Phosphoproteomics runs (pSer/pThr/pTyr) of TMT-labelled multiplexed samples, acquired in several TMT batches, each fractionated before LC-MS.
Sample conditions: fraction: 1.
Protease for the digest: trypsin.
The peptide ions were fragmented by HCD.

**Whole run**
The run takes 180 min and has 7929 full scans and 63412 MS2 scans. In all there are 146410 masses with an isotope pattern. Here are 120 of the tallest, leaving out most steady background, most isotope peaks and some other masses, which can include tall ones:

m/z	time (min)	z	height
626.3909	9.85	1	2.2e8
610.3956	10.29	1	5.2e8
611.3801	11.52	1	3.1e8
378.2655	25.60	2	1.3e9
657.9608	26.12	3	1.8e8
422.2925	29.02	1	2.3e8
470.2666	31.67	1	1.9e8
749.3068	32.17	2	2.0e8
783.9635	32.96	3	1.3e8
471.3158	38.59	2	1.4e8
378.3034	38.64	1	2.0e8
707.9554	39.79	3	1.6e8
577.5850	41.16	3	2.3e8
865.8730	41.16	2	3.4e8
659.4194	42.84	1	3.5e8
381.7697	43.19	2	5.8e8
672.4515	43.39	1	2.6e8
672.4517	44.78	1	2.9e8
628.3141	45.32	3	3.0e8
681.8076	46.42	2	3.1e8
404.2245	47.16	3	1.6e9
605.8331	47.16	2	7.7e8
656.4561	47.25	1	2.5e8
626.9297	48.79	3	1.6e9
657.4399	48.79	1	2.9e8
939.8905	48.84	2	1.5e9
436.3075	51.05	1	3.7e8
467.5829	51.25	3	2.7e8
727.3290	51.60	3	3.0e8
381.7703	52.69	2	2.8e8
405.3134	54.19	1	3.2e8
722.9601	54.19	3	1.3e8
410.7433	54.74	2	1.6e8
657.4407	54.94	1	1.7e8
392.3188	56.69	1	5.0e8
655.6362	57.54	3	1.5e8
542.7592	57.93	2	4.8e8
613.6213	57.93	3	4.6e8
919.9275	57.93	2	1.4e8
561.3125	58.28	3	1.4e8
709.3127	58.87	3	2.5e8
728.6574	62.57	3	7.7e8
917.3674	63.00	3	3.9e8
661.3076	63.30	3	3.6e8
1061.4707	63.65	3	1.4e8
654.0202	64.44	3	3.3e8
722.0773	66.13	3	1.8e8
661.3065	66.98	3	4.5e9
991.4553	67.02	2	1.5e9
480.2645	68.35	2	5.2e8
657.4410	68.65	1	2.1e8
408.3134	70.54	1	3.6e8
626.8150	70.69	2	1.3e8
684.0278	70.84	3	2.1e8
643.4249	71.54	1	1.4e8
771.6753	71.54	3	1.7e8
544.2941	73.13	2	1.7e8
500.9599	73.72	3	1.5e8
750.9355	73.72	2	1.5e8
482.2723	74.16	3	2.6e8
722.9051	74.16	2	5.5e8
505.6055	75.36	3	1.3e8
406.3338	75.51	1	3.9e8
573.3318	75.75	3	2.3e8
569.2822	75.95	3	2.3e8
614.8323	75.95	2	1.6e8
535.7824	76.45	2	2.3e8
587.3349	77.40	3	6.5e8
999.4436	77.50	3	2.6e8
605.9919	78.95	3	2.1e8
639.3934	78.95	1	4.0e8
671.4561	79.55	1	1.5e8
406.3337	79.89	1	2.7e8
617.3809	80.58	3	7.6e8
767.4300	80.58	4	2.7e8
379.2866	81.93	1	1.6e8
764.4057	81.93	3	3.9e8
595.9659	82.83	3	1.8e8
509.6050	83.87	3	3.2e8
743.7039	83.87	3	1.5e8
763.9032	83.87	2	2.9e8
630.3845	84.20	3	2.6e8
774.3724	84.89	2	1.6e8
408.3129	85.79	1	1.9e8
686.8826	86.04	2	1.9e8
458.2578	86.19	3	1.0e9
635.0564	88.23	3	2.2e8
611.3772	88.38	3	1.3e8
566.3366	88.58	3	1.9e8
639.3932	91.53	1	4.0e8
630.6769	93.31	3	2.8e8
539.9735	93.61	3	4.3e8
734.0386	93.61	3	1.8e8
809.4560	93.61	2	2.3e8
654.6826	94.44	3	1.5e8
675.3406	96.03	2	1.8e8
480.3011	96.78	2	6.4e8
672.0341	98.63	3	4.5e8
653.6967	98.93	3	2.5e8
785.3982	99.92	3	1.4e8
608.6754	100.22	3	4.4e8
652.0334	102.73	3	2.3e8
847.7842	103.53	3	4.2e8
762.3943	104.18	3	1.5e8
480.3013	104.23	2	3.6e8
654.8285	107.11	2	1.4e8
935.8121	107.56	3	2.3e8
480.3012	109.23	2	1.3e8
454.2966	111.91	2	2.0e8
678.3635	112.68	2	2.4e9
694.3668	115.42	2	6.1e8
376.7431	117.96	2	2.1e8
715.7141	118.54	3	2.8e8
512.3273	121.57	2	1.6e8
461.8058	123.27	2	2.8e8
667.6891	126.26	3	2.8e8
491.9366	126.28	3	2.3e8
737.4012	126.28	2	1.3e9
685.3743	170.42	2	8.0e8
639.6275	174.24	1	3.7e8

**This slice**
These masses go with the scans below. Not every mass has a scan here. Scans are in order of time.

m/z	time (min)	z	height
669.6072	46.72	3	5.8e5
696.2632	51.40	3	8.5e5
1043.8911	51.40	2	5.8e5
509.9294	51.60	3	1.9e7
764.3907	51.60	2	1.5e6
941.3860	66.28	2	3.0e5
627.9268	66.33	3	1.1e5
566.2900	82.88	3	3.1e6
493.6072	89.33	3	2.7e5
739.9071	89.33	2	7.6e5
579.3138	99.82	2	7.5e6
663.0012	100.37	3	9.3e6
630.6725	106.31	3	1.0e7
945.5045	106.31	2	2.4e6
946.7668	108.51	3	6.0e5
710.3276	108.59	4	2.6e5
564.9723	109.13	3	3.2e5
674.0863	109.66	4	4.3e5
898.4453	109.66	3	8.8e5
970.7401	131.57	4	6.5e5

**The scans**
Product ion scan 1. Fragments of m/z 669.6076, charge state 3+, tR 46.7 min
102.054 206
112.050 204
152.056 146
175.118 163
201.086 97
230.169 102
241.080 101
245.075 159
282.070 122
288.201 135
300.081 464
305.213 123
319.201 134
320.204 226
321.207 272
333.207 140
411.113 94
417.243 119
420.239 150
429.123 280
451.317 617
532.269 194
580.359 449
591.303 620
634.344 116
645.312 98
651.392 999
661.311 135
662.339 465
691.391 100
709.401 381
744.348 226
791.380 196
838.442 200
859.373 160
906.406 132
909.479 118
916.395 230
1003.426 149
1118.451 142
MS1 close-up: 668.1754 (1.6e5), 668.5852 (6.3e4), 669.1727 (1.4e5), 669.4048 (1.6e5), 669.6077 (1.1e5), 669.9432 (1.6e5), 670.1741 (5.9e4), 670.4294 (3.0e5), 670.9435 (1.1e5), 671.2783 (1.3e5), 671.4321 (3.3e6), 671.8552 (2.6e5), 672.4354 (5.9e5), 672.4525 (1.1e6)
Peak labels: 175.118: y1 +R, 288.201: y2 +L, 417.243: y3 +E, 532.269: y4 +D, 661.311: y5 +E, 420.239: b1 +[TMTpro]-D, 591.303: b3 +NG, 662.339: b4 +A, 791.380: b5 +E, 906.406: b6 +D, 744.348: y6-H3PO4, 859.373: y7-H3PO4, 916.395: y8-H3PO4, 1003.426: y9-H3PO4, 1118.451: y10-H3PO4, 645.312: b4-NH3, 634.344: a4, 102.054: imm. E, 305.213: cleaved tag
Match: [TMTpro]-DNGAEDSGDT[Phospho]EDELR [confident]

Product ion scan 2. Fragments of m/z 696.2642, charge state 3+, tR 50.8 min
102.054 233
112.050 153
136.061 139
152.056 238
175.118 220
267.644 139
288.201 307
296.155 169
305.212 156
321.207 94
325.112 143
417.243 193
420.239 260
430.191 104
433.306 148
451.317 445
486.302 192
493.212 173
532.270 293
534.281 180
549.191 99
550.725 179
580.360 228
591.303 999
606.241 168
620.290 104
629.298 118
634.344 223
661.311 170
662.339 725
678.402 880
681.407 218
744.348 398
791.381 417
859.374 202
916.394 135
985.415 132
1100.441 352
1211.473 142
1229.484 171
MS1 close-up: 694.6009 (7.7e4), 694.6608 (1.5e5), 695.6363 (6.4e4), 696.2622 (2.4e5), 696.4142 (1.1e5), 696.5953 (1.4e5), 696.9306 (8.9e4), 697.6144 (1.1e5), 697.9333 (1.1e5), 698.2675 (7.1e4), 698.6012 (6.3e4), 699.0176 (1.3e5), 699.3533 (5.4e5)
Compared with scan 1, this peptide measures about 79.97 Da heavier. Recurring here: that scan's b3, b4, b5, y1, y2, y3, y4 and y5.
Peak labels: 175.118: y1 +R, 288.201: y2 +L, 417.243: y3 +E, 532.270: y4 +D, 661.311: y5 +E, 420.239: b1 +[TMTpro]-D, 534.281: b2 +N, 591.303: b3 +G, 662.339: b4 +A, 791.381: b5 +E, 744.348: y6-H3PO4, 859.374: y7-H3PO4, 430.191: y7-H3PO4++, 916.394: y8-H3PO4, 634.344: a4, 102.054: imm. E, 305.212: cleaved tag
Match: [TMTpro]-DNGAEDS[Phospho]GDT[Phospho]EDELR [fairly confident]

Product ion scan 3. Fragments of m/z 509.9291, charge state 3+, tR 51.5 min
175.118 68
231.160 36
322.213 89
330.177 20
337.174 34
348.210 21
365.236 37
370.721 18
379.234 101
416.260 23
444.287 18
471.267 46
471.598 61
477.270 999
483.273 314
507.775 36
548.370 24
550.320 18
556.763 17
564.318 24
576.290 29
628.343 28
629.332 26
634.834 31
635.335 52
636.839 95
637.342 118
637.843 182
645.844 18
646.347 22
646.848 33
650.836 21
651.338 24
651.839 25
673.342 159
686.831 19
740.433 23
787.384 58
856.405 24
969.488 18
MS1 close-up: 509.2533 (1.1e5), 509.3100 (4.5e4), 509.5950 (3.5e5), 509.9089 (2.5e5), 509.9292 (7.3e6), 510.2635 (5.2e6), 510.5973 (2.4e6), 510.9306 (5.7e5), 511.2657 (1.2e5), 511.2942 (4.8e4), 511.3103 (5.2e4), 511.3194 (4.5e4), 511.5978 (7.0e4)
Peak labels: 175.118: y1 +R, 416.260: y3 +IQ, 576.290: y4 +C[Carbamidomethyl], 673.342: y5 +P, 337.174: y5++, 787.384: y6 +N, 231.160: b1++ +[TMTpro]-R, 556.763: b6++, 856.405: y7-H3PO4, 969.488: y8-H3PO4, 322.213: b3-H3PO4++, 379.234: b4-H3PO4++, 507.775: b6-H3PO4++, 564.318: b7-H3PO4++, 628.343: b8-H3PO4++, 477.270: p-H3PO4+++
Match: [TMTpro]-RLS[Phospho]NPC[Carbamidomethyl]IQR [confident]

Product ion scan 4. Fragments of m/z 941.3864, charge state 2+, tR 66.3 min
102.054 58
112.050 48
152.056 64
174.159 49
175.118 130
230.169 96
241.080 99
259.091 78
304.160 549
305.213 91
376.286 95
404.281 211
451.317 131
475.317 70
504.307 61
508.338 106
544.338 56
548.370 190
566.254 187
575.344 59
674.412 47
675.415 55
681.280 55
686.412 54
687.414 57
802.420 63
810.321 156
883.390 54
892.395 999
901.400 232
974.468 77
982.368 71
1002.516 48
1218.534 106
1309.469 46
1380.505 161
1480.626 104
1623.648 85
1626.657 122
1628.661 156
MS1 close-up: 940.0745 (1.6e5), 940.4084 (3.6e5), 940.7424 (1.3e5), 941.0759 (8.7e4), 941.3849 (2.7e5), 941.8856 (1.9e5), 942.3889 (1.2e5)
Peak labels: 175.118: y1 +R, 304.160: y2 +E, 566.254: y4 +FD, 681.280: y5 +D, 810.321: y6 +E, 982.368: y8 +GD, 404.281: b1 +[TMTpro]-V, 475.317: b2 +A, 1309.469: y11-H3PO4, 1380.505: y12-H3PO4, 544.338: b3-H3PO4, 802.420: b5-H3PO4, 974.468: b7-H3PO4, 1218.534: b9-H3PO4, 1480.626: b11-H3PO4, 376.286: a1, 892.395: p-H3PO4++, 241.080: internal EE-H2O, 259.091: internal EE, 102.054: imm. E, 305.213: cleaved tag
Match: [TMTpro]-VAS[Phospho]EEGDEDFDER [confident]

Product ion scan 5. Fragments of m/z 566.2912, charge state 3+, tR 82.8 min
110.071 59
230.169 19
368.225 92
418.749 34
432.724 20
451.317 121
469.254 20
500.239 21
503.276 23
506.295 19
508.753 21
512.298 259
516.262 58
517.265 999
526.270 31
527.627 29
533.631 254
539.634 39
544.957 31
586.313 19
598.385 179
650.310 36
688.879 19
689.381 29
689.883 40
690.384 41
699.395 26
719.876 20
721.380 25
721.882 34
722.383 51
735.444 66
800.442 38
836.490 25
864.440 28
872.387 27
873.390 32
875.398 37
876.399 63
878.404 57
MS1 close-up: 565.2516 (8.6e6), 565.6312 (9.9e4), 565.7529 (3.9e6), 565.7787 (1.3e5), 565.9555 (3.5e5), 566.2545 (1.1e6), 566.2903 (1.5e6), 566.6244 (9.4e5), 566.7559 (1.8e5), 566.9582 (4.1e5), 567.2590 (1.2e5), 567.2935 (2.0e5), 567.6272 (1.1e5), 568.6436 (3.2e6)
Peak labels: 451.317: y1 +K[TMTpro], 598.385: y2 +F, 735.444: y3 +H, 368.225: y3++, 836.490: y4 +T, 418.749: y4++, 503.276: b2-H3PO4, 650.310: b3-H3PO4, 864.440: b5-H3PO4, 533.631: p-H3PO4+++, 544.957: p-CH4SO+++, 110.071: imm. H
Match: [TMTpro]-ES[Phospho]M[Oxidation]ITHFK[TMTpro] [fairly confident]

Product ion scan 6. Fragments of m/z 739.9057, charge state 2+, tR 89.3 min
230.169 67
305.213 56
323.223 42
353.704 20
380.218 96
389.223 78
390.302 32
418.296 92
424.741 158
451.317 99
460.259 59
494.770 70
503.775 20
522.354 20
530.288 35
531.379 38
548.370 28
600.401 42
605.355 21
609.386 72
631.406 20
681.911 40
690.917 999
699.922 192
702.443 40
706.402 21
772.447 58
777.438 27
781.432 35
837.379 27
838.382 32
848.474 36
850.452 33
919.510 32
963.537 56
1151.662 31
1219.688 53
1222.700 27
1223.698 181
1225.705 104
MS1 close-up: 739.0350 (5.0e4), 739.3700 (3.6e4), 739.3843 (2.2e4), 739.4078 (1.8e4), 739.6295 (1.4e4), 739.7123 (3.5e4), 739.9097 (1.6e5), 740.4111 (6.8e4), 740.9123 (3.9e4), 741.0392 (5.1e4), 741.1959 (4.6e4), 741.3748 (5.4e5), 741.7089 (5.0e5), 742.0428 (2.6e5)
Peak labels: 451.317: y1 +K[TMTpro], 522.354: y2 +A, 609.386: y3 +S, 781.432: y5 +GD, 418.296: b1 +[TMTpro]-L, 531.379: b2 +L, 706.402: y4-H2O, 353.704: y4-H2O++, 850.452: y6-H3PO4, 963.537: y7-H3PO4, 600.401: b3-H3PO4, 772.447: b5-H3PO4, 390.302: a1, 690.917: p-H3PO4++, 305.213: cleaved tag
Match: [TMTpro]-LLS[Phospho]GDSAK[TMTpro] [confident]

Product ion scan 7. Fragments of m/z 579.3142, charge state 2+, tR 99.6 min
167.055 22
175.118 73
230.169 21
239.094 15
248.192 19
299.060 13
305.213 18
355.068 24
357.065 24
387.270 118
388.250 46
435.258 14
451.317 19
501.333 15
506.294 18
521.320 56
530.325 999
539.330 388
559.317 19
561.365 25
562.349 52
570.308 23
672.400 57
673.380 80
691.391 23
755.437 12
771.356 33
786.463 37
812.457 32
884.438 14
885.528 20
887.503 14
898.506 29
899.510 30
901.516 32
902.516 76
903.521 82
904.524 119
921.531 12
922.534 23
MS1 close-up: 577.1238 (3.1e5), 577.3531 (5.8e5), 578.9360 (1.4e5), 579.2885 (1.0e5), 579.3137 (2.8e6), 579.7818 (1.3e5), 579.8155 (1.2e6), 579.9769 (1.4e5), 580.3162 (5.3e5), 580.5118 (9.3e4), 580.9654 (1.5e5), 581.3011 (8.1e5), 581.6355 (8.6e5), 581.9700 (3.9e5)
Peak labels: 175.118: y1 +R, 387.270: y3 +LV, 559.317: y5 +GD, 672.400: y6 +L, 771.356: b4, 884.438: b5 +L, 501.333: b2-H3PO4, 673.380: b4-H3PO4, 786.463: b5-H3PO4, 885.528: b6-H3PO4, 530.325: p-H3PO4++, 570.308: p-H2O++, 305.213: cleaved tag
Match: [TMTpro]-T[Phospho]LGDLVR [confident]

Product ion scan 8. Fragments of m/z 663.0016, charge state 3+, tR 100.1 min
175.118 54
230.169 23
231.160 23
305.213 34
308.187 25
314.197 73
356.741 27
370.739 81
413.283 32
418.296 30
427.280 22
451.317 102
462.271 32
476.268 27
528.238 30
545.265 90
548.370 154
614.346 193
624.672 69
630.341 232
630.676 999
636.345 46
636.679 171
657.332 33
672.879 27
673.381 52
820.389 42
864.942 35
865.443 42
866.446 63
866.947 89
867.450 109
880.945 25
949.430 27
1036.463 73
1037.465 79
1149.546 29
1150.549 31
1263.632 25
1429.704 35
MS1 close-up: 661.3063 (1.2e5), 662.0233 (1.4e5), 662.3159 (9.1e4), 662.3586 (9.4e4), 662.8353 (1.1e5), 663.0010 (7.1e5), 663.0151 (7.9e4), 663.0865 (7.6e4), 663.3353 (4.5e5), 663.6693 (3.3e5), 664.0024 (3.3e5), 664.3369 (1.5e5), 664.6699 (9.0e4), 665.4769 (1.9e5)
Peak labels: 175.118: y1 +R, 545.265: y5, 820.389: y7 +FQ, 949.430: y8 +E, 1036.463: y9 +S, 1149.546: y10 +L, 231.160: b1++ +[TMTpro]-R, 476.268: b5++, 528.238: y5-NH3, 314.197: b3-H3PO4++, 370.739: b4-H3PO4++, 427.280: b5-H3PO4++, 672.879: b9-H3PO4++, 630.341: p-H3PO4+++, 305.213: cleaved tag, 1037.465: y9 isotope, 1150.549: y10 isotope
Match: [TMTpro]-RPS[Phospho]LLSEFQPGSER [confident]

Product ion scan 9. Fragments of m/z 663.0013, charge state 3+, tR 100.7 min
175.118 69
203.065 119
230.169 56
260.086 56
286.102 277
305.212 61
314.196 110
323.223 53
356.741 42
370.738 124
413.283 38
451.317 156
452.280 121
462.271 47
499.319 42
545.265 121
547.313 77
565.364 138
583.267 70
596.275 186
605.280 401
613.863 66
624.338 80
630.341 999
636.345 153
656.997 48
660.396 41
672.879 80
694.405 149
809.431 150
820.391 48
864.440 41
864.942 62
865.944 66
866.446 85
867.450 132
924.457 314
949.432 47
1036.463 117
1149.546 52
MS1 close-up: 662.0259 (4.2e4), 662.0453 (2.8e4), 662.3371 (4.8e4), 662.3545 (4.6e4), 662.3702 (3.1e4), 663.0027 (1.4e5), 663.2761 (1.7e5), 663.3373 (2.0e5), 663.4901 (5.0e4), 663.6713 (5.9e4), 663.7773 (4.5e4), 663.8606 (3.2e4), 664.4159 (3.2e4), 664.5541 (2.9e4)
The same precursor as scan 8. Recurring here: scan 8's y1, y5, y7, y8, y9 and y10.
Peak labels: 175.118: y1 +R, 545.265: y5, 820.391: y7 +FQ, 949.432: y8 +E, 1036.463: y9 +S, 1149.546: y10 +L, 314.196: b3-H3PO4++, 370.738: b4-H3PO4++, 672.879: b9-H3PO4++, 630.341: p-H3PO4+++, 656.997: p-H2O+++, 305.212: cleaved tag
Match: [TMTpro]-RPS[Phospho]LLSEFQPGSER [fairly confident]

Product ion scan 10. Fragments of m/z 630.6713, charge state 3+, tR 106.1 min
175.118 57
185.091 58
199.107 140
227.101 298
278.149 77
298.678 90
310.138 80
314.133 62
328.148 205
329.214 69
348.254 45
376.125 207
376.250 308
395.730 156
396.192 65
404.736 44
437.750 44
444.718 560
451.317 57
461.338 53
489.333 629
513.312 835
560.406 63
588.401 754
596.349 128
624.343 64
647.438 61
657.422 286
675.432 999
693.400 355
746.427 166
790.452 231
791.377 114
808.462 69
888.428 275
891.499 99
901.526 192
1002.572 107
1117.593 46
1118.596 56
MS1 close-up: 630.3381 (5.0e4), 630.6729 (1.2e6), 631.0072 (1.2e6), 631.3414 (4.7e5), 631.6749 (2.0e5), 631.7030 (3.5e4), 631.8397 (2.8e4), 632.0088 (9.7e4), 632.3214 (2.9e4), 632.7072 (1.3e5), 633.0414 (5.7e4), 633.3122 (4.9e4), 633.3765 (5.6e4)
Peak labels: 175.118: y1 +R, 513.312: y5, 791.377: y7 +PT[Phospho], 396.192: y7++, 888.428: y8 +P, 444.718: y8++, 376.250: b1 +[TMTpro]-A, 489.333: b2 +L, 588.401: b3 +V, 675.432: b4 +S, 901.526: b6 +PE, 1002.572: b7 +T, 596.349: y6-H3PO4, 298.678: y6-H3PO4++, 693.400: y7-H3PO4, 790.452: y8-H3PO4, 395.730: y8-H3PO4++, 891.499: y9-H3PO4, 1117.593: y11-H3PO4, 657.422: b4-H2O, 348.254: a1, 461.338: a2, 560.406: a3, 647.438: a4, 185.091: internal SP, 199.107: internal TP, 227.101: internal PE, 310.138: internal PET-H2O, 314.133: internal SPE, 328.148: internal PET, 376.125: internal PPT[Phospho], 1118.596: y11-H3PO4 isotope
Match: [TMTpro]-ALVSPETPPT[Phospho]PGALR [confident]

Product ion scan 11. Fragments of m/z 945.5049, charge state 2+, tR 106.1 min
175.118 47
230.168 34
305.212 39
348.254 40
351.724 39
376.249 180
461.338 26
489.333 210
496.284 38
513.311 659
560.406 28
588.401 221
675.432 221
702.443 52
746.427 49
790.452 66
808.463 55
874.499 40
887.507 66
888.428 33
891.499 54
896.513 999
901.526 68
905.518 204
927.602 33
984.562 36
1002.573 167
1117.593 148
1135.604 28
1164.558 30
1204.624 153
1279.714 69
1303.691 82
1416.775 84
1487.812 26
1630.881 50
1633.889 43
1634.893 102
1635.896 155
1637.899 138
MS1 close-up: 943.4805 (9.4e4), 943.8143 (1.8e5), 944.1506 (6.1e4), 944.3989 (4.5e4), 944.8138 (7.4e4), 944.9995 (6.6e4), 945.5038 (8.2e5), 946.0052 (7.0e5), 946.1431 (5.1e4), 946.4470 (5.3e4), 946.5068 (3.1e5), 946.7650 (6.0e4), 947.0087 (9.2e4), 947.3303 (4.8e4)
The same neutral mass as scan 10, at another charge and at about the same time. The peaks in common include that scan's b2, b3, b4, b6, b7, y1, y5 and y8.
Peak labels: 175.118: y1 +R, 513.311: y5, 888.428: y8 +PPT[Phospho], 376.249: b1 +[TMTpro]-A, 489.333: b2 +L, 588.401: b3 +V, 675.432: b4 +S, 901.526: b6 +PE, 1002.573: b7 +T, 496.284: y5-NH3, 790.452: y8-H3PO4, 891.499: y9-H3PO4, 1117.593: y11-H3PO4, 1204.624: y12-H3PO4, 1303.691: y13-H3PO4, 1416.775: y14-H3PO4, 984.562: b7-H2O, 1279.714: b10-H3PO4, 348.254: a1, 461.338: a2, 560.406: a3, 896.513: p-H3PO4++, 305.212: cleaved tag
Match: [TMTpro]-ALVSPETPPT[Phospho]PGALR [confident]

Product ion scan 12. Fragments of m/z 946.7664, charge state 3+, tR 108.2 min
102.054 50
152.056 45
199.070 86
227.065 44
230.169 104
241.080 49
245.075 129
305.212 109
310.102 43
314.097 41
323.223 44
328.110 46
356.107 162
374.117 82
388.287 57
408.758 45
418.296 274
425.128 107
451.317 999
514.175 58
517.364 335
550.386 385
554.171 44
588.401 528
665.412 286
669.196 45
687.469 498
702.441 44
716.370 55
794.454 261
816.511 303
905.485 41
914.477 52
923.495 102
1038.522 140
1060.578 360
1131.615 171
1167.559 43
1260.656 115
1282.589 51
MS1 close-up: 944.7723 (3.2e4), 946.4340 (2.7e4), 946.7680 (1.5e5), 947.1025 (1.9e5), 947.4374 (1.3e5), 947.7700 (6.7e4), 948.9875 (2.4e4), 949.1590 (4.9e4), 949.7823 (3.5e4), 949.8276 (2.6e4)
Peak labels: 451.317: y1 +K[TMTpro], 550.386: y2 +V, 665.412: y3 +D, 794.454: y4 +E, 923.495: y5 +E, 1038.522: y6 +D, 1167.559: y7 +E, 1282.589: y8 +D, 418.296: b1 +[TMTpro]-L, 517.364: b2 +V, 588.401: b3 +A, 687.469: b4 +V, 816.511: b5 +E, 1060.578: b7 +ED, 1131.615: b8 +A, 1260.656: b9 +E, 905.485: y5-H2O, 227.065: internal ED-H2O, 245.075: internal ED, 356.107: internal EED-H2O, 374.117: internal EED, 102.054: imm. E, 305.212: cleaved tag
Match: [TMTpro]-LVAVEEDAES[Phospho]EDEDEEDVK[TMTpro] [confident]

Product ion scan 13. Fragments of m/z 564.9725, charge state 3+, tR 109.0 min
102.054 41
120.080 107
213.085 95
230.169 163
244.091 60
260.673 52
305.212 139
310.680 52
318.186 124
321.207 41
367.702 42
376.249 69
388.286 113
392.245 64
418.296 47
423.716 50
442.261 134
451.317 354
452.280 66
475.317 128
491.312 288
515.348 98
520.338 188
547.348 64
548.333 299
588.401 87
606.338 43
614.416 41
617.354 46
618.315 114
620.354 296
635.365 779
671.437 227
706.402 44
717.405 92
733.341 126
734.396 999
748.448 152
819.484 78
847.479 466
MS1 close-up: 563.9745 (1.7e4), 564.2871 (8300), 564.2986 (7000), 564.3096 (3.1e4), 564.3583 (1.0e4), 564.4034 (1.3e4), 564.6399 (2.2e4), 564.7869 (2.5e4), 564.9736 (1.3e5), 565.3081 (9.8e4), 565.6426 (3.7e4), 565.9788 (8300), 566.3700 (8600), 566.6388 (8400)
Peak labels: 451.317: y1 +K[TMTpro], 618.315: y2 +S[Phospho], 733.341: y3 +D, 423.716: y4++ +L, 392.245: b1 +[TMTpro]-S, 491.312: b2 +V, 620.354: b3 +E, 734.396: b4 +N, 847.479: b5 +L, 520.338: y2-H3PO4, 260.673: y2-H3PO4++, 635.365: y3-H3PO4, 318.186: y3-H3PO4++, 748.448: y4-H3PO4, 706.402: a4, 819.484: a5, 244.091: internal EN, 102.054: imm. E, 305.212: cleaved tag
Match: [TMTpro]-SVENLLDS[Phospho]K[TMTpro] [confident]

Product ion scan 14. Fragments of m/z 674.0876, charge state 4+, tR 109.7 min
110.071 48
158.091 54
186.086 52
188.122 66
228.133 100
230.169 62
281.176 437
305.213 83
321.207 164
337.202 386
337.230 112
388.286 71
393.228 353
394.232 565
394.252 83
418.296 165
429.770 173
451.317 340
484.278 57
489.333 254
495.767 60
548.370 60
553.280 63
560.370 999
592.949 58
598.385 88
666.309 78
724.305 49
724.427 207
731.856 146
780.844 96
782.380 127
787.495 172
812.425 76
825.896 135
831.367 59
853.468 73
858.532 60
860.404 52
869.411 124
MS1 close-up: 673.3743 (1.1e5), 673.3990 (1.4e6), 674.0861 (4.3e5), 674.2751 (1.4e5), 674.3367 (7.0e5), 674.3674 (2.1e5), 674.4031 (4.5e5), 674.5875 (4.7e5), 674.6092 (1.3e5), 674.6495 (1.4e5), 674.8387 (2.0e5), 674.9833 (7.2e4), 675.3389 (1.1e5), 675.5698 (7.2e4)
Peak labels: 451.317: y1 +K[TMTpro], 598.385: y2 +F, 724.305: y9++, 780.844: y10++ +I, 831.367: y11++ +T, 418.296: b1 +[TMTpro]-I, 489.333: b2 +A, 560.370: b3 +A, 787.495: b5 +LN, 858.532: b6 +A, 724.427: y4-H3PO4, 853.468: y5-H3PO4, 495.767: y6-H3PO4++, 553.280: y7-H3PO4++, 731.856: y10-H3PO4++, 782.380: y11-H3PO4++, 825.896: y12-H3PO4++, 869.411: y13-H3PO4++, 158.091: internal NA-CO, 186.086: internal NA, 228.133: internal LN, 110.071: imm. H, 305.213: cleaved tag
Match: [TMTpro]-IAALNASSTIEDDHEGS[Phospho]FK[TMTpro] [fairly confident]

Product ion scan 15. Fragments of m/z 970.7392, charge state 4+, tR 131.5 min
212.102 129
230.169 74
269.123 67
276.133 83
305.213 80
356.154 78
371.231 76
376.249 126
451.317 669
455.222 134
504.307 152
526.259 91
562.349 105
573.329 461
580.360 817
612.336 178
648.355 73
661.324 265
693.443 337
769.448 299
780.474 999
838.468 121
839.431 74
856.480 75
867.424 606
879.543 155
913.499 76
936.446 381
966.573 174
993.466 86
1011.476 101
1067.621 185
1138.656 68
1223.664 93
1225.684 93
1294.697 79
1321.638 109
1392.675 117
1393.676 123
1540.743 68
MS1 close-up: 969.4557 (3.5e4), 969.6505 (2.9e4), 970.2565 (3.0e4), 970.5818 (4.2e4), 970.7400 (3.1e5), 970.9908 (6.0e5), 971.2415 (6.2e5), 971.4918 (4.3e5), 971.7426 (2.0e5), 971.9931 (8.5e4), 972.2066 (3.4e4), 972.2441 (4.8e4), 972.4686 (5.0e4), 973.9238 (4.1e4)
Peak labels: 451.317: y1 +K[TMTpro], 580.360: y2 +E, 693.443: y3 +L, 780.474: y4 +S, 879.543: y5 +V, 966.573: y6 +S, 1067.621: y7 +T, 1138.656: y8 +A, 1225.684: y9 +S, 376.249: b1 +[TMTpro]-A, 504.307: b2 +Q, 867.424: b5 +S[Phospho]PV, 1011.476: b7 +SG, 1321.638: b10 +PNV, 1392.675: b11 +A, 562.349: y2-H2O, 573.329: b3-H3PO4, 769.448: b5-H3PO4, 856.480: b6-H3PO4, 936.446: b6-H2O, 913.499: b7-H3PO4, 993.466: b7-H2O, 1223.664: b10-H3PO4, 1294.697: b11-H3PO4, 839.431: a5, 212.102: internal PN, 269.123: internal GPN, 276.133: internal FQ, 356.154: internal SGPN, 305.213: cleaved tag, 1393.676: b11 isotope
Match: [TMTpro]-AQS[Phospho]PVSGPNVAFQTDVTTLNDQSATSVSLEK[TMTpro] [confident]

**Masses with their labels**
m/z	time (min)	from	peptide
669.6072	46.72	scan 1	[TMTpro]-DNGAEDSGDT[Phospho]EDELR
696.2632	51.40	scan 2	[TMTpro]-DNGAEDS[Phospho]GDT[Phospho]EDELR
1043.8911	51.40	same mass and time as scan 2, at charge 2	[TMTpro]-DNGAEDS[Phospho]GDT[Phospho]EDELR
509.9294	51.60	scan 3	[TMTpro]-RLS[Phospho]NPC[Carbamidomethyl]IQR
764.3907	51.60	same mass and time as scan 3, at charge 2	[TMTpro]-RLS[Phospho]NPC[Carbamidomethyl]IQR
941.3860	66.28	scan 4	[TMTpro]-VAS[Phospho]EEGDEDFDER
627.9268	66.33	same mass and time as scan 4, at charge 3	[TMTpro]-VAS[Phospho]EEGDEDFDER
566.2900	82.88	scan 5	[TMTpro]-ES[Phospho]M[Oxidation]ITHFK[TMTpro]
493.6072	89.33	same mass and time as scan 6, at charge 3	[TMTpro]-LLS[Phospho]GDSAK[TMTpro]
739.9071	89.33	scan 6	[TMTpro]-LLS[Phospho]GDSAK[TMTpro]
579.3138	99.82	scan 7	[TMTpro]-T[Phospho]LGDLVR
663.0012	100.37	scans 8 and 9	[TMTpro]-RPS[Phospho]LLSEFQPGSER
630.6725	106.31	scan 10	[TMTpro]-ALVSPETPPT[Phospho]PGALR
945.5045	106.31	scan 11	[TMTpro]-ALVSPETPPT[Phospho]PGALR
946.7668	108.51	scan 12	[TMTpro]-LVAVEEDAES[Phospho]EDEDEEDVK[TMTpro]
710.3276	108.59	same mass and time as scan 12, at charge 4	[TMTpro]-LVAVEEDAES[Phospho]EDEDEEDVK[TMTpro]
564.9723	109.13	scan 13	[TMTpro]-SVENLLDS[Phospho]K[TMTpro]
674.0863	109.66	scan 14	[TMTpro]-IAALNASSTIEDDHEGS[Phospho]FK[TMTpro]
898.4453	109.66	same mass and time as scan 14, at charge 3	[TMTpro]-IAALNASSTIEDDHEGS[Phospho]FK[TMTpro]
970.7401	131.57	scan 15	[TMTpro]-AQS[Phospho]PVSGPNVAFQTDVTTLNDQSATSVSLEK[TMTpro]